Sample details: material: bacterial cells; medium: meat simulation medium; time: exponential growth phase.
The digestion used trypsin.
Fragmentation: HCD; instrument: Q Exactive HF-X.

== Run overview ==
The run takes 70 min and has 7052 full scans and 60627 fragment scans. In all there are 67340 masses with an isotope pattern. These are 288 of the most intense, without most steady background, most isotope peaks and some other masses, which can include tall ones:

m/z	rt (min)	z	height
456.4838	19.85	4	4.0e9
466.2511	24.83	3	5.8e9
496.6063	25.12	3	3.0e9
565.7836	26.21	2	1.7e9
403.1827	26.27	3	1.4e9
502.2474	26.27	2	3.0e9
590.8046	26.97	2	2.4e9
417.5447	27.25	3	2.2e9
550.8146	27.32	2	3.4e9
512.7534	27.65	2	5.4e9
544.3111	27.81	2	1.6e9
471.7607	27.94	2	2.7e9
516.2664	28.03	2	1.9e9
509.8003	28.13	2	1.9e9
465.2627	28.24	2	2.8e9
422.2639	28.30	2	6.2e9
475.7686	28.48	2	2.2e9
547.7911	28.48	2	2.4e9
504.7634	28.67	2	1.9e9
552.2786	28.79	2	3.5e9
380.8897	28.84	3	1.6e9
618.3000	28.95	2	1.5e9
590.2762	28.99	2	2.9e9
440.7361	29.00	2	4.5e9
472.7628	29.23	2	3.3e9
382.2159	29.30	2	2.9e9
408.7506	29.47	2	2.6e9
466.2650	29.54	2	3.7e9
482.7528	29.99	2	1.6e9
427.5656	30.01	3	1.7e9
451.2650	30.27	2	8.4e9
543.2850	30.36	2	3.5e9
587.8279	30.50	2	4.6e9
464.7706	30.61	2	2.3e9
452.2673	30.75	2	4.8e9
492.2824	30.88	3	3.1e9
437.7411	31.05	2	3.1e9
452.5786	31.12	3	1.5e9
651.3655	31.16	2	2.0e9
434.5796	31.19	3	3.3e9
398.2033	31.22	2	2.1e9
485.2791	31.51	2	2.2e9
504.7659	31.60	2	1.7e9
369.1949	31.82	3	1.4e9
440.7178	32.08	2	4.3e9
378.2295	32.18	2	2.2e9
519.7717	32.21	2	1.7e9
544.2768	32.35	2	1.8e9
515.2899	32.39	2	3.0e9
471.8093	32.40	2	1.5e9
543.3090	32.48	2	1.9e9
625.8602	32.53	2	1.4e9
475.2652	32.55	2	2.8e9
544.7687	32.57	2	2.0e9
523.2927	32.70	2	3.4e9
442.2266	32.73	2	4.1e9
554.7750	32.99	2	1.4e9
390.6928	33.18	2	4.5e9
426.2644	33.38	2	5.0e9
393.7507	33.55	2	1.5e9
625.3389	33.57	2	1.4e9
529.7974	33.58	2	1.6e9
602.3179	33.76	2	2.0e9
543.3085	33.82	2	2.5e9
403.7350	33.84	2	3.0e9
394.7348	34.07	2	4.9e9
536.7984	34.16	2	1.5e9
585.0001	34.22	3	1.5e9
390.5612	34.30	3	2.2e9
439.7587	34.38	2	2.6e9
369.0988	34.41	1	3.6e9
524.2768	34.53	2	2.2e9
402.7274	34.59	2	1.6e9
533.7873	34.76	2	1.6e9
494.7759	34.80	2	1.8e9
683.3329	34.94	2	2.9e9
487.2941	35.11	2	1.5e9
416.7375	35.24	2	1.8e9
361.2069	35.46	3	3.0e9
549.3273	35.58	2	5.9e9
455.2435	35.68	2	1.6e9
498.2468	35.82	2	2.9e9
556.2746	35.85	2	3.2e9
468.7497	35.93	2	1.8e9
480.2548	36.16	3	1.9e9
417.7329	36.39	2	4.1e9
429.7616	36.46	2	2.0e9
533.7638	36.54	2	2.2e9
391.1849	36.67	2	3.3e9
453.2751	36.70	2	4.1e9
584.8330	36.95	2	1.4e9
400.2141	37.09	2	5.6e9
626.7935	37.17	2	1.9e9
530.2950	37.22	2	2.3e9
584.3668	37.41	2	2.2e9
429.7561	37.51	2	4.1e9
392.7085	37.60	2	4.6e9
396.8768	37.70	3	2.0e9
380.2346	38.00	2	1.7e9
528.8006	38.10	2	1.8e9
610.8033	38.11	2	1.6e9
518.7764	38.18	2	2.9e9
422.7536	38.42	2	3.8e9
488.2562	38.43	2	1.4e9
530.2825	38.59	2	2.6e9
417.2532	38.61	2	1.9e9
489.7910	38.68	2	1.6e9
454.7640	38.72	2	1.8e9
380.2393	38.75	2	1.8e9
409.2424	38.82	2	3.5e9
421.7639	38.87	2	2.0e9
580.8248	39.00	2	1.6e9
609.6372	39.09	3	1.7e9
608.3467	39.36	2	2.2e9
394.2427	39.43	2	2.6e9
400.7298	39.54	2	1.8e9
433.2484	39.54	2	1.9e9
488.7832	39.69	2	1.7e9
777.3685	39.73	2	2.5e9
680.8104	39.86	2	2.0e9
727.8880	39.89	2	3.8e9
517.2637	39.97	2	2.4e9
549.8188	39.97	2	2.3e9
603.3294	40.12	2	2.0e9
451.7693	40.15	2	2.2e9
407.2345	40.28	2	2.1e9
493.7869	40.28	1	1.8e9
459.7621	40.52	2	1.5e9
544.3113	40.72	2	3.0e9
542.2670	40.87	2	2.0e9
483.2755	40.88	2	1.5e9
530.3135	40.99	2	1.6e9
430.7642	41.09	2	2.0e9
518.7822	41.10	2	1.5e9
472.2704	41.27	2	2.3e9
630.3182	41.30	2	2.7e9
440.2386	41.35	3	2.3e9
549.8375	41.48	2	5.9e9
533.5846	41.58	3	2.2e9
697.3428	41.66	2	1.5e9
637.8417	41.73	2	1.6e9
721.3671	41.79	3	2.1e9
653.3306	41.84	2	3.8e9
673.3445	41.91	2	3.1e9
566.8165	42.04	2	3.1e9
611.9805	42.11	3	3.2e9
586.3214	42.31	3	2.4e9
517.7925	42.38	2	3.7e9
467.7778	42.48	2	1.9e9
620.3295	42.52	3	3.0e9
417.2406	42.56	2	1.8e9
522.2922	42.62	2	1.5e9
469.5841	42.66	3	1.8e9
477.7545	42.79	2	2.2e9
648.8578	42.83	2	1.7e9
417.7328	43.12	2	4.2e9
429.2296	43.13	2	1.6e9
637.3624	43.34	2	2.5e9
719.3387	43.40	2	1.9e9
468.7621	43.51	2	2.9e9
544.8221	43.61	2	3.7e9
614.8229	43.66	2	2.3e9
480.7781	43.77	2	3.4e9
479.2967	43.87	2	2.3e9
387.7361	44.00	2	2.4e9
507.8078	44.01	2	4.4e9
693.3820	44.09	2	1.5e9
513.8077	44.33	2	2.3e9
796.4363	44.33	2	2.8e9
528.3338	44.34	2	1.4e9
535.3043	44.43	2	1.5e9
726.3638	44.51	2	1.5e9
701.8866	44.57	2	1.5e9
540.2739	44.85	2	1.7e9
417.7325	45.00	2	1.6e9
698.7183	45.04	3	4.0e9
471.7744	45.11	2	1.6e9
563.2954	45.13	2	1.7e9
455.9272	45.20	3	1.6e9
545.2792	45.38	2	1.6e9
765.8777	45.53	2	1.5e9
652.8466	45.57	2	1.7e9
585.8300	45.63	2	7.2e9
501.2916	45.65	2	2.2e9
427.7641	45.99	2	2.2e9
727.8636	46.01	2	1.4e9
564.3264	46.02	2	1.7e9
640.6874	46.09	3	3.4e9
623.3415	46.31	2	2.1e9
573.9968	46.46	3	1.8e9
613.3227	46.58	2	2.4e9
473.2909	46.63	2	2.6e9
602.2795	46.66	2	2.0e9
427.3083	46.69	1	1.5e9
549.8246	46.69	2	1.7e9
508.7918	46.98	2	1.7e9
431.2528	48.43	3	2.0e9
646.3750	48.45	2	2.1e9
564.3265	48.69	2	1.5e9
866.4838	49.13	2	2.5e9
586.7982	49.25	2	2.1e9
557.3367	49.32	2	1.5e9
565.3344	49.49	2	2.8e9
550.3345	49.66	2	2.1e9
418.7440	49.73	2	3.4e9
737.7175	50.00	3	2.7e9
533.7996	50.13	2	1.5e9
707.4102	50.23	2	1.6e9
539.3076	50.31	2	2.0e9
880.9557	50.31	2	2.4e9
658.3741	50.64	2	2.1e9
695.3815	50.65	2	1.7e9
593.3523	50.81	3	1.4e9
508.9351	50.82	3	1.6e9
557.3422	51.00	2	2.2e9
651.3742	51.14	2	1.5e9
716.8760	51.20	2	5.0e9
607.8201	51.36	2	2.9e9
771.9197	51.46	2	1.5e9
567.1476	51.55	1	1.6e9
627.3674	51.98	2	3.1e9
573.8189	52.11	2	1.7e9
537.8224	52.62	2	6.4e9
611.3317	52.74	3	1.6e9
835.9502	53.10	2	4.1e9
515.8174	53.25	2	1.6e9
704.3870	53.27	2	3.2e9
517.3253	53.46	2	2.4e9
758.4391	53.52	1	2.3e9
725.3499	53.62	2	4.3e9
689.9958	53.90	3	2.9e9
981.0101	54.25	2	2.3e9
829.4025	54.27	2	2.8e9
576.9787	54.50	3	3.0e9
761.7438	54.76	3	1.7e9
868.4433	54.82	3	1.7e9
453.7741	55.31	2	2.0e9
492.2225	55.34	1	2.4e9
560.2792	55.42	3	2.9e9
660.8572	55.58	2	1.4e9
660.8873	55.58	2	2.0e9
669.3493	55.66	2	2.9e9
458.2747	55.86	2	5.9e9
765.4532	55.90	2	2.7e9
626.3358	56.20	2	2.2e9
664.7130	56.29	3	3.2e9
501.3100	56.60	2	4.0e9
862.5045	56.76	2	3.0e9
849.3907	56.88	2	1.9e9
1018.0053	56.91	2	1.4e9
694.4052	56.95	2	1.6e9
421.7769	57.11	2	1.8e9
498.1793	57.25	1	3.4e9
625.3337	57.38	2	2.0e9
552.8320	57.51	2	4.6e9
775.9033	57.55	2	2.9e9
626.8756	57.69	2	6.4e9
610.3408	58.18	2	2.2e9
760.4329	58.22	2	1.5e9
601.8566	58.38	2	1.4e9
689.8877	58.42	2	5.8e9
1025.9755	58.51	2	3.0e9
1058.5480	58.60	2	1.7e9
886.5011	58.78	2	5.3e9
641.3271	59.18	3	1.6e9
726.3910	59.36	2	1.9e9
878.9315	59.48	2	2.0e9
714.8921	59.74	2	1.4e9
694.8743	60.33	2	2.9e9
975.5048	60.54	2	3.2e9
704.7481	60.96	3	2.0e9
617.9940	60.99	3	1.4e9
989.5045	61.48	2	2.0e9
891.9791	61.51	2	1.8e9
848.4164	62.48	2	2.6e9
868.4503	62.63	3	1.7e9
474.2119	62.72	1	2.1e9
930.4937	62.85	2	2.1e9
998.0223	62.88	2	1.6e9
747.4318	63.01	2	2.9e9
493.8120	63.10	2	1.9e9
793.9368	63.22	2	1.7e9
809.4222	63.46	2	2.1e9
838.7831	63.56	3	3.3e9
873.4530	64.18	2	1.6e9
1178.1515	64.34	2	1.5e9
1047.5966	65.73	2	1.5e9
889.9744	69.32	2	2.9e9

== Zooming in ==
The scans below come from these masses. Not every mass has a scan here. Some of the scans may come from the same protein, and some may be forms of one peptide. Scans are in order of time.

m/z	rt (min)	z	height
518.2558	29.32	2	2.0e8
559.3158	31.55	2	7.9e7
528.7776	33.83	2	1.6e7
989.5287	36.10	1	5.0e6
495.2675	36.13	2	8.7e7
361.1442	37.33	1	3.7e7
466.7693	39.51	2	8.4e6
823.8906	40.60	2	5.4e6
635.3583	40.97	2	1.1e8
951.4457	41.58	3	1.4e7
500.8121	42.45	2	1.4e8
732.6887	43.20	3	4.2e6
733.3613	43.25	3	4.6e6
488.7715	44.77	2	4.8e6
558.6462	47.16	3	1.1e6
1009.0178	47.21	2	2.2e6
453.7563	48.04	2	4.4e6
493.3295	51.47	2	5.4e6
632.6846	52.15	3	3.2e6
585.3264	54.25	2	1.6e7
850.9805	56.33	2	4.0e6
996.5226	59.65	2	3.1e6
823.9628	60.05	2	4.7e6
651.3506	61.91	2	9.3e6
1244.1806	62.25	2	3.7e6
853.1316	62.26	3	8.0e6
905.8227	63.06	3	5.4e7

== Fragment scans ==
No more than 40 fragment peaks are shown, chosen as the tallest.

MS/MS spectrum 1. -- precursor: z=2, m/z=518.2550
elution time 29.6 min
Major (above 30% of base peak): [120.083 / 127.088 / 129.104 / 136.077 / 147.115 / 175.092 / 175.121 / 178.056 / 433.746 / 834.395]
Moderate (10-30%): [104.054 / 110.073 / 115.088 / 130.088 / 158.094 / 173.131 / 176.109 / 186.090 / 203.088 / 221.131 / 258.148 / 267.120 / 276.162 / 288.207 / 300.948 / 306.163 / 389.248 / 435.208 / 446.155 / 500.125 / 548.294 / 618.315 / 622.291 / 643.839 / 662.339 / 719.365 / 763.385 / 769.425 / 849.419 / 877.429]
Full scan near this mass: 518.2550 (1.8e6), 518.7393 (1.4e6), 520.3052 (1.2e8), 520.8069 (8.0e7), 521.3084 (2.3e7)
Annotated peaks: {"175.121": "y1 +R", "306.163": "y2 +M", "435.208": "y3 +E", "548.294": "y4 +I", "662.339": "y5 +N", "763.385": "y6 +T", "877.429": "y7 +N", "158.094": "y1-NH3", "104.054": "M immonium"}
Interpretation: ASNTNIEMR
Conf.: 99%
Protein: Proline--tRNA ligase (proS, A0AB35G0Z0)

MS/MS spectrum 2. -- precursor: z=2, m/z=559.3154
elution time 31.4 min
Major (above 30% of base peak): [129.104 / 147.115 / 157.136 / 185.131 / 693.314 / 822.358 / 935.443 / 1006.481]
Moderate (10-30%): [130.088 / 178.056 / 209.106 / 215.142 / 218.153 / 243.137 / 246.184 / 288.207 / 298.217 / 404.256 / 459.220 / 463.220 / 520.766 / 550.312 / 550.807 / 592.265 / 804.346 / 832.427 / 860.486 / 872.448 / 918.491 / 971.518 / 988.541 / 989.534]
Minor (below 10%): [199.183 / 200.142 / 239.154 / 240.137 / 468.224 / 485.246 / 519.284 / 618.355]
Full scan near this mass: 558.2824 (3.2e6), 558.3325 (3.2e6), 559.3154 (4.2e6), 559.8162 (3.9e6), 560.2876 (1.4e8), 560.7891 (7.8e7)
Annotated peaks: {"147.115": "y1 +K", "246.184": "y2 +V", "918.491": "y8", "989.534": "y9 +A", "200.142": "b2 +KA", "872.448": "b8", "971.518": "b9 +V", "129.104": "y1-H2O", "130.088": "y1-NH3", "550.312": "p-H2O^2+", "550.807": "p-NH3^2+"}
Interpretation: KASEDIVEVK
Conf.: 90%
Protein: Proline--tRNA ligase (proS, A0AB35G0Z0)
Likely co-fragmented peptide: IAIETESNDK (2+, m/z 560.29): b2 185.131, b3 298.217, y4 463.220, y5 592.265, y6 693.314, y7 822.358, y8 935.443, y9 1006.481

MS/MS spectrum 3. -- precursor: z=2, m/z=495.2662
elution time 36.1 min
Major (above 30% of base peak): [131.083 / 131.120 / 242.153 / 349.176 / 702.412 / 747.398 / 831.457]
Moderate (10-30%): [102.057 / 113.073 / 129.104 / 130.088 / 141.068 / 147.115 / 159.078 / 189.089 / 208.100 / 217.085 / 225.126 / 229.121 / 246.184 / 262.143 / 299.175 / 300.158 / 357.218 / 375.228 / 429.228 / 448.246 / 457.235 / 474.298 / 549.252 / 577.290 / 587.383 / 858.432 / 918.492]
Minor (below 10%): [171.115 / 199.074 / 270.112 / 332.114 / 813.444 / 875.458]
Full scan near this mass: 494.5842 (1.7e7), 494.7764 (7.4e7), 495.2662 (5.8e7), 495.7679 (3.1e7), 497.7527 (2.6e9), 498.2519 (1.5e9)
Relative to scan 2, the neutral mass is about 128.10 Da lighter. The peaks in common include scan 2's y1, y2 and y8.
Annotated peaks: {"147.115": "y1 +K", "246.184": "y2 +V", "375.228": "y3 +E", "474.298": "y4 +V", "587.383": "y5 +I", "702.412": "y6 +D", "831.457": "y7 +E", "918.492": "y8 +S", "159.078": "b2 +AS", "129.104": "y1-H2O", "130.088": "y1-NH3", "357.218": "y3-H2O", "813.444": "y7-H2O", "141.068": "b2-H2O", "270.112": "b3-H2O", "131.083": "a2", "332.114": "internal SED", "457.235": "internal EDIV", "102.057": "E immonium"}
Interpretation: ASEDIVEVK
Conf.: 99%
Protein: Proline--tRNA ligase (proS, A0AB35G0Z0)

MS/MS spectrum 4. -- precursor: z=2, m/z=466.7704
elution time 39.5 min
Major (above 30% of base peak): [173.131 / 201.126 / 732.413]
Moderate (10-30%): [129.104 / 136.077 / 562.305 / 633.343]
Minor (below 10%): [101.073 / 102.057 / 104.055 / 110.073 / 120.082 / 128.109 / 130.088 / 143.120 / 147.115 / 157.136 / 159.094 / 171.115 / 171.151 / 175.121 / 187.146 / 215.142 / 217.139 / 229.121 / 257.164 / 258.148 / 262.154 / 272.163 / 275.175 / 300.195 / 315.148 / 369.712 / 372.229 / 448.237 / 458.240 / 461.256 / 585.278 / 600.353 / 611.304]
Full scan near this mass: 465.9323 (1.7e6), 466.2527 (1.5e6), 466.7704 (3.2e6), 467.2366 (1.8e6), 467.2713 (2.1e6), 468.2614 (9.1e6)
Annotated peaks: {"147.115": "y1 +K", "275.175": "y2 +Q", "461.256": "y3 +W", "562.305": "y4 +T", "633.343": "y5 +A", "732.413": "y6 +V", "201.126": "b2 +SI", "300.195": "b3 +V", "129.104": "y1-H2O", "130.088": "y1-NH3", "257.164": "y2-H2O", "258.148": "y2-NH3", "173.131": "a2", "143.120": "internal VA-CO", "171.115": "internal VA", "272.163": "internal VAT", "315.148": "internal WQ", "101.073": "Q immonium", "159.094": "W immonium"}
Interpretation: SIVATWQK
Conf.: 99%
Protein: ATP-dependent RecD2 DNA helicase (recD2, A0AB35G0G6)

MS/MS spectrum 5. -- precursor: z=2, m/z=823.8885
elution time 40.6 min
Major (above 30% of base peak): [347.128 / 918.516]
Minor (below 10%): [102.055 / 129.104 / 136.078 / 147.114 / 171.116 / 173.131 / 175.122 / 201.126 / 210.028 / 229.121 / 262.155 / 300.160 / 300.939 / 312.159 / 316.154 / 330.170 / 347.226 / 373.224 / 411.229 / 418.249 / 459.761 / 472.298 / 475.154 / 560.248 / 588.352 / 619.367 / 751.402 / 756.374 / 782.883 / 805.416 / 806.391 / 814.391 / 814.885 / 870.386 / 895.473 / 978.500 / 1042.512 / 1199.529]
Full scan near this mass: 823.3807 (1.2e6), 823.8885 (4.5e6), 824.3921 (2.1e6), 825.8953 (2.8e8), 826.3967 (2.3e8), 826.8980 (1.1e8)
Annotated peaks: {"175.122": "y1 +R", "262.155": "y2 +S", "418.249": "y4 +GV", "588.352": "y6 +GI", "895.473": "y9 +GSY", "1042.512": "y10 +M(+15.99)", "475.154": "b4-NH3", "814.885": "p-H2O^2+", "136.078": "Y immonium"}
Interpretation: QTDM(+15.99)IM(+15.99)GSYGIGVSR
Conf.: 90%
Protein: Proline--tRNA ligase (proS, A0AB35G0Z0)

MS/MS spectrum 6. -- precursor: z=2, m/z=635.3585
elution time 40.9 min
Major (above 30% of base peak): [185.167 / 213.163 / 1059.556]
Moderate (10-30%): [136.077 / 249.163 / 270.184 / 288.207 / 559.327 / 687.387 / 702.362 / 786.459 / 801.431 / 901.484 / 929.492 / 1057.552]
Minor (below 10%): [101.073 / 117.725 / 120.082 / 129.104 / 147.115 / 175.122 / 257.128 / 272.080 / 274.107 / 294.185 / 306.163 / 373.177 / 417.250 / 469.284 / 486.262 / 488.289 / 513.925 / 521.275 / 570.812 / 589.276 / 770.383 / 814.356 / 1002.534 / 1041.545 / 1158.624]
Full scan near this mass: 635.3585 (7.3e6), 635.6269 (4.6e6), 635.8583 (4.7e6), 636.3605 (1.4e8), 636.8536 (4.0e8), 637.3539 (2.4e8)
Annotated peaks: {"175.122": "y1 +R", "589.276": "y5", "702.362": "y6 +L", "801.431": "y7 +V", "929.492": "y8 +Q", "1057.552": "y10 +GA", "213.163": "b2 +VL", "270.184": "b3 +G", "469.284": "b5 +AQ", "185.167": "a2", "257.128": "internal GAQ", "101.073": "Q immonium"}
Interpretation: VLGAQVLNENGR
Conf.: 99%
Protein: Proline--tRNA ligase (proS, A0AB35G0Z0)

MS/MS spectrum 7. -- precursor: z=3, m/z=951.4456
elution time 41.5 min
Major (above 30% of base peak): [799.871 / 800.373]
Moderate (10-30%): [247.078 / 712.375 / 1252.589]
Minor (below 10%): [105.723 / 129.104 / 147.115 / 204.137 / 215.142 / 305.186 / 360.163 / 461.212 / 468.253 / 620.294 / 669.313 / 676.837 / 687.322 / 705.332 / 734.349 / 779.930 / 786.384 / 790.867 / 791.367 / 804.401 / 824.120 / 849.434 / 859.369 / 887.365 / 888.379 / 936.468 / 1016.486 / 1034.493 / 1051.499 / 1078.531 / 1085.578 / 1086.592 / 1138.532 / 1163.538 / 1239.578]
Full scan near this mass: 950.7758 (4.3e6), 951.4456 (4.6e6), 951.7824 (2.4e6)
Annotated peaks: no ion series assigned
Interpretation: not identified

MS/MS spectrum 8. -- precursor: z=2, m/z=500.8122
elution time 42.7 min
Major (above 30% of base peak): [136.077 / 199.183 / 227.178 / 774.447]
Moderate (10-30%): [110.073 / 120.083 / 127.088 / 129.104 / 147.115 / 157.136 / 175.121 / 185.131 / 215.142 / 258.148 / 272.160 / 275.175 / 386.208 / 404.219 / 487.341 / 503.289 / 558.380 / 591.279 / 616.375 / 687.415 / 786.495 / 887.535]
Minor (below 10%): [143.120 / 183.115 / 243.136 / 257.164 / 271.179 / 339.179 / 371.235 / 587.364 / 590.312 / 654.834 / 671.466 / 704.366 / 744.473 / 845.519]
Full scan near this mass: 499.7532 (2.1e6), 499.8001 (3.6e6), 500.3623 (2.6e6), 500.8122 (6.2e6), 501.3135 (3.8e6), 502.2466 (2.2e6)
Annotated peaks: {"147.115": "y1 +K", "275.175": "y2 +Q", "404.219": "y3 +E", "503.289": "y4 +V", "616.375": "y5 +I", "687.415": "y6 +A", "774.447": "y7 +S", "887.535": "y8 +L", "227.178": "b2 +LL", "129.104": "y1-H2O", "257.164": "y2-H2O", "258.148": "y2-NH3", "386.208": "y3-H2O", "199.183": "a2", "157.136": "internal AI-CO", "185.131": "internal AI", "371.235": "internal SAIV"}
Interpretation: LLSAIVEQK
Conf.: 99%
Protein: Proline--tRNA ligase (proS, A0AB35G0Z0)

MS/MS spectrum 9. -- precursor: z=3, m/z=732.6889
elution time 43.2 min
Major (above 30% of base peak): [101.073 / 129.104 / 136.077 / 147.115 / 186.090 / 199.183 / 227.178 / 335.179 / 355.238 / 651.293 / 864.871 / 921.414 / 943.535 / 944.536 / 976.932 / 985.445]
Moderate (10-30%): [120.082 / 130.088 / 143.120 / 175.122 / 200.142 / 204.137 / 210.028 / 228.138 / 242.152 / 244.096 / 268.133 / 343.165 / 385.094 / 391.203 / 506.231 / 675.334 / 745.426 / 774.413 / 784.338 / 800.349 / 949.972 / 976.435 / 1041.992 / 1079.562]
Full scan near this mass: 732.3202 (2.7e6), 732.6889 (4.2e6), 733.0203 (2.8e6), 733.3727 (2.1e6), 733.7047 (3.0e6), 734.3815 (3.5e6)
Annotated peaks: {"147.115": "y1 +K", "204.137": "y2 +G", "335.179": "y3 +M", "784.338": "y7", "800.349": "y14^2+", "864.871": "y15^2+ +E", "921.414": "y16^2+ +L", "985.445": "y17^2+ +Q", "1041.992": "y18^2+ +L", "227.178": "b2 +IL", "355.238": "b3 +Q", "129.104": "y1-H2O", "130.088": "y1-NH3", "976.435": "y17-H2O^2+", "976.932": "y17-NH3^2+", "199.183": "a2", "242.152": "internal LQ", "244.096": "internal EN", "101.073": "Q immonium", "136.077": "Y immonium"}
Interpretation: ILQLENDSERDVYNGDMGK
Conf.: 99%
Protein: ATP-dependent RecD2 DNA helicase (recD2, A0AB35G0G6)

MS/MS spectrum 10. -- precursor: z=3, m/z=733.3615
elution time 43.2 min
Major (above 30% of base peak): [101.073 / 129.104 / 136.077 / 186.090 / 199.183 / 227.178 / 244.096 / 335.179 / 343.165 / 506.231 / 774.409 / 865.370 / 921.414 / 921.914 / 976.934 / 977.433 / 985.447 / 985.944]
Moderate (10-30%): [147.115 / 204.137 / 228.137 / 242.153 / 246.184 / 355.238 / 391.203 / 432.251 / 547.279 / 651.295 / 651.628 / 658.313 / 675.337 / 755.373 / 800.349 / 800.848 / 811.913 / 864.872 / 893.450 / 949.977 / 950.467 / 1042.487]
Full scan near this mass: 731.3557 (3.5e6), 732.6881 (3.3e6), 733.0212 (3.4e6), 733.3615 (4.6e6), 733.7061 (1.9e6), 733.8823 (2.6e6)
Annotated peaks: {"147.115": "y1 +K", "204.137": "y2 +G", "335.179": "y3 +M", "800.349": "y14^2+", "864.872": "y15^2+ +E", "921.414": "y16^2+ +L", "985.447": "y17^2+ +Q", "227.178": "b2 +IL", "355.238": "b3 +Q", "129.104": "y1-H2O", "976.934": "y17-NH3^2+", "199.183": "a2", "101.073": "Q immonium", "136.077": "Y immonium", "800.848": "y14^2+ 13C", "865.370": "y15^2+ 13C", "921.914": "y16^2+ 13C", "977.433": "y17-NH3^2+ 13C", "985.944": "y17^2+ 13C"}
Interpretation: ILQLENDSERDVYNGDMGK via the M+2 peak
Conf.: 90%
Protein: ATP-dependent RecD2 DNA helicase (recD2, A0AB35G0G6)

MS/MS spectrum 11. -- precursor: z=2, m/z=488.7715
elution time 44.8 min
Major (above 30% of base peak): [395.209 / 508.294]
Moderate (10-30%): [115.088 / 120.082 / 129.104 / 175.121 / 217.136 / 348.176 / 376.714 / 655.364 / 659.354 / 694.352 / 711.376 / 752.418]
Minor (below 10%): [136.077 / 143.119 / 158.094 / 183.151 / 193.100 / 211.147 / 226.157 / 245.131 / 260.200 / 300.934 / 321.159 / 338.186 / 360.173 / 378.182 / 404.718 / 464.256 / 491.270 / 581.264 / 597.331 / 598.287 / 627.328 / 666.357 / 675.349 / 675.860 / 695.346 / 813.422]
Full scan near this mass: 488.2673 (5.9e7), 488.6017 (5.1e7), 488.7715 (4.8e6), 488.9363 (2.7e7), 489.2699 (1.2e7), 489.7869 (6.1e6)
Annotated peaks: {"175.121": "y1 +R", "659.354": "y7", "158.094": "y1-NH3", "120.082": "F immonium"}
Interpretation: FGIGADIAGR
Conf.: 60%
Protein: ATP-dependent RecD2 DNA helicase (recD2, A0AB35G0G6), if the peptide is right

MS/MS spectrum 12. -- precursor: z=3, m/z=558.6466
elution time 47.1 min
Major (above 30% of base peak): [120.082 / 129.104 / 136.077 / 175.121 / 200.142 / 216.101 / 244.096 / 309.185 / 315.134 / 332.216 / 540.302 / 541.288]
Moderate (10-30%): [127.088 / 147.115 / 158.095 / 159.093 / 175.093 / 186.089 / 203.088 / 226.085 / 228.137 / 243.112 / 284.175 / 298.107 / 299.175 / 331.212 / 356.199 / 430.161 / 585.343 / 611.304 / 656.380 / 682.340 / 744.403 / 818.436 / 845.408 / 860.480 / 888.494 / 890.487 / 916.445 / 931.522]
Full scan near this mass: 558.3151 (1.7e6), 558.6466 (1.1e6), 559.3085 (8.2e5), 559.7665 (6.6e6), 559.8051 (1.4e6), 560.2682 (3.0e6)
Annotated peaks: {"147.115": "y1 +K", "284.175": "y2 +H", "585.343": "y5 +TTV", "656.380": "y6 +A", "890.487": "y8 +AY", "228.137": "b2 +NL", "129.104": "y1-H2O", "200.142": "a2", "136.077": "Y immonium"}
Interpretation: NLNQLSLAYATTVHK via the M+1 peak
Conf.: 90%
Protein: ATP-dependent RecD2 DNA helicase (recD2, A0AB35G0G6)

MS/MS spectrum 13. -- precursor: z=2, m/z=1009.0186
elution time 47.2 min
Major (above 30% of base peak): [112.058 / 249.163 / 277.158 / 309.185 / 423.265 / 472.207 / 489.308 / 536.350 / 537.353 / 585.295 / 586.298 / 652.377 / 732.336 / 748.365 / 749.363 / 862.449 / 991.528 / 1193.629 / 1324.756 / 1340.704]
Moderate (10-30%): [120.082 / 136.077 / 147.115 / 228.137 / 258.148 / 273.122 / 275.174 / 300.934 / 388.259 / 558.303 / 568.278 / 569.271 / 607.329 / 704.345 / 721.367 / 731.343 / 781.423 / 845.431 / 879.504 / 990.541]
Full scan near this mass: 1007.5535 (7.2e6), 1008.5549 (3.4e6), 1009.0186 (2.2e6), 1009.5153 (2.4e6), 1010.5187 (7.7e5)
Annotated peaks: {"147.115": "y1 +K", "275.174": "y2 +Q", "388.259": "y3 +L", "489.308": "y4 +T", "652.377": "y5 +Y", "879.504": "y7 +NI", "1193.629": "y10 +GEQ", "1340.704": "y11 +F", "277.158": "b2 +IY", "258.148": "y2-NH3", "990.541": "y8-NH3", "249.163": "a2", "273.122": "internal SGQ", "120.082": "F immonium", "136.077": "Y immonium"}
Interpretation: IYSGQQFGEQNIYTLQK
Conf.: 99%
Protein: DUF6287 domain-containing protein (KII88_07260, A0AB35G0L5)

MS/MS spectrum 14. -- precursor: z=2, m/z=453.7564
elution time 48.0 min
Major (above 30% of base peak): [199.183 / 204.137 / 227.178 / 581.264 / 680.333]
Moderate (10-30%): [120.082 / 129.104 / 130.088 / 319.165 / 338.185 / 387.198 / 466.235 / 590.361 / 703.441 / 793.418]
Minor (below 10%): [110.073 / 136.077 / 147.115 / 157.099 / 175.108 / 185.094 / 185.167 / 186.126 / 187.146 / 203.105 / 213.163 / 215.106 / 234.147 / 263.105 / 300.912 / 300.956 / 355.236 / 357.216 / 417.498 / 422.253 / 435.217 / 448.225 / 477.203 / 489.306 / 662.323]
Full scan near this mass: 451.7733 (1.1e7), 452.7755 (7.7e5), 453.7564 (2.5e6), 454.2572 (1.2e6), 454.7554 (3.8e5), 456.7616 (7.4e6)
Annotated peaks: {"147.115": "y1 +K", "204.137": "y2 +G", "319.165": "y3 +D", "466.235": "y4 +F", "581.264": "y5 +D", "680.333": "y6 +V", "793.418": "y7 +L", "227.178": "b2 +LL", "129.104": "y1-H2O", "130.088": "y1-NH3", "186.126": "y2-H2O", "448.225": "y4-H2O", "662.323": "y6-H2O", "199.183": "a2", "185.167": "internal LV-CO", "213.163": "internal LV", "215.106": "internal VD", "263.105": "internal DF", "477.203": "internal VDFD", "120.082": "F immonium"}
Interpretation: LLVDFDGK
Conf.: 99%
Protein: ATP-dependent RecD2 DNA helicase (recD2, A0AB35G0G6)

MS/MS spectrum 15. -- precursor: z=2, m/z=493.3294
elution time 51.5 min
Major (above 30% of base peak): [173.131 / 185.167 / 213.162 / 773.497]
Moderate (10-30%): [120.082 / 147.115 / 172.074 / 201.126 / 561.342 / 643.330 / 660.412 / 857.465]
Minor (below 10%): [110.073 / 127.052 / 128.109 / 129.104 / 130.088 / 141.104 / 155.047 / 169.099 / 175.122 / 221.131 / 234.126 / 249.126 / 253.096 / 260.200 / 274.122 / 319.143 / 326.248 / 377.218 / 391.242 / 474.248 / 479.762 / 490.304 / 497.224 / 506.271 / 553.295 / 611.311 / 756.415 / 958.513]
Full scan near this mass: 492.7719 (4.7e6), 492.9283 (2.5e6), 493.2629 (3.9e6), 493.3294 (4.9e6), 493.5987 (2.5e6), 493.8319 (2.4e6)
Annotated peaks: {"175.122": "y1 +R", "377.218": "y3 +TT", "490.304": "y4 +L", "561.342": "y5 +A", "660.412": "y6 +V", "773.497": "y7 +I", "213.162": "b2 +LV", "326.248": "b3 +I", "185.167": "a2"}
Interpretation: LVIVALTTR
Conf.: 99%
Protein: ATP-dependent RecD2 DNA helicase (recD2, A0AB35G0G6)
Likely co-fragmented peptide: SLGNFTTIHDMLK (3+, m/z 492.93): y1 147.115, b2 201.126, y2 260.200, y3 391.242, y4 506.271, y5 643.330, y6 756.415, y7 857.465, y8 958.513

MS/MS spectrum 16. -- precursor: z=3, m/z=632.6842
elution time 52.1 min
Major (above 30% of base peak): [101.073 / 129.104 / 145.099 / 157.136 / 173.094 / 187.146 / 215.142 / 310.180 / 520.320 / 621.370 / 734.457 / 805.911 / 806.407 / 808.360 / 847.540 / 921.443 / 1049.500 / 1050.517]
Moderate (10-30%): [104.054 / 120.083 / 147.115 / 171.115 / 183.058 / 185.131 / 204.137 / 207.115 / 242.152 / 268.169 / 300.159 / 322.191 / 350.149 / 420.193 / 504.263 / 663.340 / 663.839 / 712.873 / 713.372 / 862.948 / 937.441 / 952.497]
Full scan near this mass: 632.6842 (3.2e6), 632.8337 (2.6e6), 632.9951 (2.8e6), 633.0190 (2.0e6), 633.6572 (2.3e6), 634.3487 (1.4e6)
Annotated peaks: {"147.115": "y1 +K", "310.180": "y2 +Y", "520.320": "y4 +PI", "621.370": "y5 +T", "734.457": "y6 +L", "847.540": "y7 +I", "808.360": "b7", "921.443": "b8 +L", "1049.500": "b9 +Q", "129.104": "y1-H2O", "101.073": "Q immonium"}
Interpretation: KGYTQDDLQILTPIYK
Conf.: 99%
Protein: ATP-dependent RecD2 DNA helicase (recD2, A0AB35G0G6)

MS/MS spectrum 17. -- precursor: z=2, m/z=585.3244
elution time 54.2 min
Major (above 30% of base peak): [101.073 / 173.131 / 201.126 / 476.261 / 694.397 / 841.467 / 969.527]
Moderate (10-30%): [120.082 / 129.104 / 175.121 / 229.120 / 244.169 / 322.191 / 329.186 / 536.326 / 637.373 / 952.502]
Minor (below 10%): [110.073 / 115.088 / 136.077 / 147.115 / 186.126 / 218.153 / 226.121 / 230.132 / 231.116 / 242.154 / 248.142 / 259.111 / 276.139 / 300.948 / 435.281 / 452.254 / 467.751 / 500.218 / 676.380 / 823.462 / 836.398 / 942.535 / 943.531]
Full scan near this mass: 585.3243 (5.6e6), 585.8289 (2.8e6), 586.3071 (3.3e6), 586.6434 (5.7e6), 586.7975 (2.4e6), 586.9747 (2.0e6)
Annotated peaks: {"175.121": "y1 +R", "322.191": "y2 +F", "435.281": "y3 +I", "536.326": "y4 +T", "637.373": "y5 +T", "694.397": "y6 +G", "841.467": "y7 +F", "969.527": "y8 +Q", "201.126": "b2 +SL", "329.186": "b3 +Q", "676.380": "y6-H2O", "823.462": "y7-H2O", "952.502": "y8-NH3", "476.261": "y8-H2O^2+", "173.131": "a2", "242.154": "internal LQ", "248.142": "internal QF-CO", "276.139": "internal QF", "101.073": "Q immonium", "120.082": "F immonium"}
Interpretation: SLQFGTTIFR
Conf.: 99%
Protein: ATP-dependent RecD2 DNA helicase (recD2, A0AB35G0G6)

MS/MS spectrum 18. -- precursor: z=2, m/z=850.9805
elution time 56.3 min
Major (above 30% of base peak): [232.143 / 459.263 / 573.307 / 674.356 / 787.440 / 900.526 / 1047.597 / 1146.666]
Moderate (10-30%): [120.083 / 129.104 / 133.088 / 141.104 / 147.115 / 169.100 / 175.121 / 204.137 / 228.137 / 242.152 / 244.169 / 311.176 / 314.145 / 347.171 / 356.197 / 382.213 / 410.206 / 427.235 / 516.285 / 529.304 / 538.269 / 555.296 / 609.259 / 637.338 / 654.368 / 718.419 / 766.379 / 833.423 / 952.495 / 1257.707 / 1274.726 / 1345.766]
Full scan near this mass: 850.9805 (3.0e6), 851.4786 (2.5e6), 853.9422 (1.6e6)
Annotated peaks: {"147.115": "y1 +K", "204.137": "y2 +G", "459.263": "y5 +PGT", "516.285": "y6 +G", "573.307": "y7 +G", "674.356": "y8 +T", "787.440": "y9 +L", "900.526": "y10 +L", "1047.597": "y11 +F", "1146.666": "y12 +V", "1274.726": "y13 +Q", "1345.766": "y14 +A", "242.152": "b3 +AGL", "356.197": "b4 +N", "427.235": "b5 +A", "555.296": "b6 +Q", "654.368": "b7 +V", "129.104": "y1-H2O", "1257.707": "y13-NH3", "410.206": "b5-NH3", "538.269": "b6-NH3", "637.338": "b7-NH3", "228.137": "internal LN", "120.083": "F immonium"}
Interpretation: AGLNAQVFLLTGGPGTGK
Conf.: 99%
Protein: ATP-dependent RecD2 DNA helicase (recD2, A0AB35G0G6)

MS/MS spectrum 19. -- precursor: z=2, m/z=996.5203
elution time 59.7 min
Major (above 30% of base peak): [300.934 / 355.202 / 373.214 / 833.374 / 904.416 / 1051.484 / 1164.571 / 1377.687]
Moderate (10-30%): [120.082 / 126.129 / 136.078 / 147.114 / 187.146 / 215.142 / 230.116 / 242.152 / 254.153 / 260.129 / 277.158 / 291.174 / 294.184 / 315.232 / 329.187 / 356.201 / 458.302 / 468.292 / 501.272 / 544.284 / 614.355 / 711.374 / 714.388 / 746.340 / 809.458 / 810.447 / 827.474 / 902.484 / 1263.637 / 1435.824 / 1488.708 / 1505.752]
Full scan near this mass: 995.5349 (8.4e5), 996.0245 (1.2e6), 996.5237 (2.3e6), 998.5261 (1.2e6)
Annotated peaks: {"147.114": "y1 +K", "294.184": "y2 +F", "544.284": "y4 +SY", "746.340": "y6 +SD", "833.374": "y7 +S", "904.416": "y8 +A", "1051.484": "y9 +F", "1164.571": "y10 +I", "1263.637": "y11 +V", "1377.687": "y12 +N", "1505.752": "y13 +Q", "215.142": "b2 +IT", "373.214": "b4 +GT", "614.355": "b6 +LQ", "827.474": "b8 +NV", "277.158": "y2-NH3", "1488.708": "y13-NH3", "254.153": "b3-H2O", "355.202": "b4-H2O", "468.292": "b5-H2O", "711.374": "b7-NH3", "809.458": "b8-H2O", "810.447": "b8-NH3", "187.146": "a2", "242.152": "internal LQ", "260.129": "internal TGT", "120.082": "F immonium", "136.078": "Y immonium"}
Interpretation: ITGTLQNVIFASSDSYFK via the M+1 peak
Conf.: 99%
Protein: ATP-dependent RecD2 DNA helicase (recD2, A0AB35G0G6)

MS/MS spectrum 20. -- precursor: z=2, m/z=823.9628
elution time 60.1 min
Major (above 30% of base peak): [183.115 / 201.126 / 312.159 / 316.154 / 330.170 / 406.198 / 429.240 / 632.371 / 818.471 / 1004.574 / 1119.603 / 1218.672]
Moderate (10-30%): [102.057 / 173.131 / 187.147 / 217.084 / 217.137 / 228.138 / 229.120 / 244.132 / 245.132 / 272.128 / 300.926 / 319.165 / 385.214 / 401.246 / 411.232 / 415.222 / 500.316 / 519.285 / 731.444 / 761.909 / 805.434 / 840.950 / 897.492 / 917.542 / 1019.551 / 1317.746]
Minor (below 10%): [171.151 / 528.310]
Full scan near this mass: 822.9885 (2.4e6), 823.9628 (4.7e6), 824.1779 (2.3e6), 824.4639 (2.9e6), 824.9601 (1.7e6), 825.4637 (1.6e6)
Annotated peaks: {"319.165": "y3 +GDK", "406.198": "y4 +S", "519.285": "y5 +L", "632.371": "y6 +L", "731.444": "y7 +V", "818.471": "y8 +S", "917.542": "y9 +V", "1004.574": "y10 +S", "1119.603": "y11 +D", "1218.672": "y12 +V", "1317.746": "y13 +V", "201.126": "b2 +LS", "330.170": "b3 +E", "429.240": "b4 +V", "528.310": "b5 +V", "244.132": "y2-H2O", "183.115": "b2-H2O", "312.159": "b3-H2O", "411.232": "b4-H2O", "173.131": "a2", "401.246": "a4", "500.316": "a5", "217.084": "internal SE", "229.120": "internal EV", "316.154": "internal SEV", "415.222": "internal SEVV", "102.057": "E immonium"}
Interpretation: LSEVVDSVSVLLSGDK
Conf.: 90%
Protein: Proline--tRNA ligase (proS, A0AB35G0Z0)

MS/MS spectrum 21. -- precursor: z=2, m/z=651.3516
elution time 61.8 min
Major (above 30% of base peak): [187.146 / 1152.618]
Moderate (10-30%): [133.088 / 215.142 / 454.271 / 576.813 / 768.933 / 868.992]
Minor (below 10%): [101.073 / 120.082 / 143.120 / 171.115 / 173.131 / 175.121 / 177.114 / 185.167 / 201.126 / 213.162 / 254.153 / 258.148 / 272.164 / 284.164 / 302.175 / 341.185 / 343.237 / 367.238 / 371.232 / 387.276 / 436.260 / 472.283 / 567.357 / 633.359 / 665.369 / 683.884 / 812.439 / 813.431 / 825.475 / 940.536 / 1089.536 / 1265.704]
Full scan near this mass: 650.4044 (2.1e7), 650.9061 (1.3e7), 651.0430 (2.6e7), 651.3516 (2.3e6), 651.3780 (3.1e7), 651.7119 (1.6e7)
Annotated peaks: {"1089.536": "y9", "213.162": "b2 +LV", "185.167": "a2", "120.082": "F immonium"}
Interpretation: LVFEFDGISFK
Conf.: 60%
Protein: ATP-dependent RecD2 DNA helicase (recD2, A0AB35G0G6), if the peptide is right

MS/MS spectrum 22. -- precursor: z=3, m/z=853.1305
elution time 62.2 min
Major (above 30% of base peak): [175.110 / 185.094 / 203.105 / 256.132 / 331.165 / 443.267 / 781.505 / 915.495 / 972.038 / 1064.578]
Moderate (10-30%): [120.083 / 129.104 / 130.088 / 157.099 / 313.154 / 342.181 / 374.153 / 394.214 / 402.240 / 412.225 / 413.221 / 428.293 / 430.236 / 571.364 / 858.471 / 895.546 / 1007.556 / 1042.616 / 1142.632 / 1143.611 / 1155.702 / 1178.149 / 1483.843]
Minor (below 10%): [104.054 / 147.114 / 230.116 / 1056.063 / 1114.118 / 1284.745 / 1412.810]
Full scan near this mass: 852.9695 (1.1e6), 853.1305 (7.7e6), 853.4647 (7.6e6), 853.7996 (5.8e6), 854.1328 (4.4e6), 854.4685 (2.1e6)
Annotated peaks: {"147.114": "y1 +K", "443.267": "y4 +PAQ", "571.364": "y5 +K", "781.505": "y7 +PI", "895.546": "y8 +N", "1042.616": "y9 +F", "1155.702": "y10 +L", "1284.745": "y11 +E", "1412.810": "y12 +Q", "1483.843": "y13 +A", "858.471": "y15^2+ +TM", "915.495": "y16^2+ +N", "972.038": "y17^2+ +L", "1007.556": "y18^2+ +A", "1064.578": "y19^2+ +N", "1114.118": "y20^2+ +V", "1142.632": "y21^2+ +G", "1178.149": "y22^2+ +A", "203.105": "b2 +TT", "331.165": "b4 +AG", "430.236": "b5 +V", "129.104": "y1-H2O", "130.088": "y1-NH3", "1056.063": "y19-NH3^2+", "185.094": "b2-H2O", "256.132": "b3-H2O", "313.154": "b4-H2O", "412.225": "b5-H2O", "175.110": "a2", "402.240": "a5", "157.099": "internal GV", "230.116": "internal TAG", "342.181": "internal AGVN", "413.221": "internal NALN", "104.054": "M immonium", "120.083": "F immonium"}
Interpretation: TTAGVNALNTMAQELFNPIKPAQK
Conf.: 99%
Protein: ATP-dependent RecD2 DNA helicase (recD2, A0AB35G0G6)

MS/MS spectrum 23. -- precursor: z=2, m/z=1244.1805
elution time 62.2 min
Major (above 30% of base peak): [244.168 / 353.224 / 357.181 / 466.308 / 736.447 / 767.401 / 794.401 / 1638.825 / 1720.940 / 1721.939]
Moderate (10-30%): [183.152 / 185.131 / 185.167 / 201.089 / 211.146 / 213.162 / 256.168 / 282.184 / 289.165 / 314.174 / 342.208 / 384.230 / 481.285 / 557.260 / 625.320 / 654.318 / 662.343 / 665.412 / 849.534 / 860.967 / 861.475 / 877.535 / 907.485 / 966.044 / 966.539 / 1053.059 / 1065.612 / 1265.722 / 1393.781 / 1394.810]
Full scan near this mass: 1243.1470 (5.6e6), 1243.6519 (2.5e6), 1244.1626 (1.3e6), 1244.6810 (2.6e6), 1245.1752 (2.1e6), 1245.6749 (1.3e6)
Annotated peaks: {"244.168": "y2 +PK", "877.535": "y7", "1065.612": "y9 +ST", "1265.722": "y11 +SI", "1393.781": "y13 +GA", "1720.940": "y16 +PTE", "860.967": "y16^2+", "966.044": "y18^2+ +PL", "201.089": "b2 +AE", "314.174": "b3 +I", "557.260": "b6 +GAD", "654.318": "b7 +P", "767.401": "b8 +L", "357.181": "internal IGAD", "861.475": "y16^2+ 13C", "966.539": "y18^2+ 13C", "1721.939": "y16 13C"}
Interpretation: AEIGADPLPTEGASISTPLYFIPK
Conf.: 90%
Protein: DUF6287 domain-containing protein (KII88_07260, A0AB35G0L5)

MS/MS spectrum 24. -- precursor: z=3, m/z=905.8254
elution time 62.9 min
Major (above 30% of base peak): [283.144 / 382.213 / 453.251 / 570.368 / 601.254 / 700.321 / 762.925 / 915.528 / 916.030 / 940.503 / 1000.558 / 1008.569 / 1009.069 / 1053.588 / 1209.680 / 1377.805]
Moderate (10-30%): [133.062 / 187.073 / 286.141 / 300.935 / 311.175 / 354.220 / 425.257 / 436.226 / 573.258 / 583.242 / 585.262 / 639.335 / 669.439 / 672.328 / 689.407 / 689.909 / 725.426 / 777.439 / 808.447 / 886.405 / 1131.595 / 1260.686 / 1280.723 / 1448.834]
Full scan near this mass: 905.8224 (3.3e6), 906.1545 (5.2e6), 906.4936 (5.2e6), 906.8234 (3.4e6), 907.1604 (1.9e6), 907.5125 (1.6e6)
Annotated peaks: {"570.368": "y5", "669.439": "y6 +V", "1377.805": "y12", "689.407": "y12^2+", "1448.834": "y13 +A", "915.528": "y17^2+", "1008.569": "y18^2+ +W", "187.073": "b2 +AD", "601.254": "b6", "700.321": "b7 +V", "886.405": "b8 +W", "583.242": "b6-H2O", "573.258": "a6", "672.328": "a7", "283.144": "internal PAN", "286.141": "internal DGL", "311.175": "internal PVN", "382.213": "internal PANV", "453.251": "internal PANVA", "689.909": "y12^2+ 13C", "916.030": "y17^2+ 13C", "1009.069": "y18^2+ 13C"}
Interpretation: ADEDGLVWPANVAPFDVHIVPVNIK
Conf.: 90%
Protein: Proline--tRNA ligase (proS, A0AB35G0Z0)

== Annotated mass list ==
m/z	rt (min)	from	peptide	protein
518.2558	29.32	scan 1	ASNTNIEMR	proS
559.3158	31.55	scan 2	KASEDIVEVK	proS
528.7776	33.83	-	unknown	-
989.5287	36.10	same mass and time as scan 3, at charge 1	ASEDIVEVK	proS
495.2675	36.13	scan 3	ASEDIVEVK	proS
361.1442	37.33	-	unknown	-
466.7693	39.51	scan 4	SIVATWQK	recD2
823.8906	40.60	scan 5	QTDM(+15.99)IM(+15.99)GSYGIGVSR	proS
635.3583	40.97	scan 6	VLGAQVLNENGR	proS
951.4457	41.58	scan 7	unknown	-
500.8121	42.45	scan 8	LLSAIVEQK	proS
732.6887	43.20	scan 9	ILQLENDSERDVYNGDMGK	recD2
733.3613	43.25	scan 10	ILQLENDSERDVYNGDMGK via the M+2 peak	recD2
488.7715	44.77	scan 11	FGIGADIAGR (uncertain)	recD2, if the peptide is right
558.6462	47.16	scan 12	NLNQLSLAYATTVHK via the M+1 peak	recD2
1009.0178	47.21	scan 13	IYSGQQFGEQNIYTLQK	DUF6287 domain-containing protein (A0AB35G0L5)
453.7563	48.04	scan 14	LLVDFDGK	recD2
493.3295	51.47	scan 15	LVIVALTTR	recD2
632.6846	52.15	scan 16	KGYTQDDLQILTPIYK	recD2
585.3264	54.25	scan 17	SLQFGTTIFR	recD2
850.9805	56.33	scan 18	AGLNAQVFLLTGGPGTGK	recD2
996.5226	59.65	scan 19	ITGTLQNVIFASSDSYFK via the M+1 peak	recD2
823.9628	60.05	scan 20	LSEVVDSVSVLLSGDK	proS
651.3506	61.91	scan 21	LVFEFDGISFK (uncertain)	recD2, if the peptide is right
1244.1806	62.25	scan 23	AEIGADPLPTEGASISTPLYFIPK	DUF6287 domain-containing protein (A0AB35G0L5)
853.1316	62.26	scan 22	TTAGVNALNTMAQELFNPIKPAQK	recD2
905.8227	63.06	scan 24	ADEDGLVWPANVAPFDVHIVPVNIK	proS

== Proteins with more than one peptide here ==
- Scans 1, 2, 3, 5, 6, 8, 20 and 24: 8 peptides of Proline--tRNA ligase (proS, A0AB35G0Z0). These scans cover residues 423-483, 535-544 and 547-571 of its 571 residues.
- Scans 4, 9, 10, 12, 14, 15, 16, 17, 18, 19 and 22: 10 peptides of ATP-dependent RecD2 DNA helicase (recD2, A0AB35G0G6). These scans cover residues 11-28, 340-357, 363-370, 557-606, 611-629, 648-655, 663-677 and 685-693 of its 794 residues. Scans 11 and 21 may belong here too.
- Scans 13 and 23: 2 peptides of DUF6287 domain-containing protein (KII88_07260, A0AB35G0L5). These scans cover residues 137-160 and 175-191 of its 350 residues.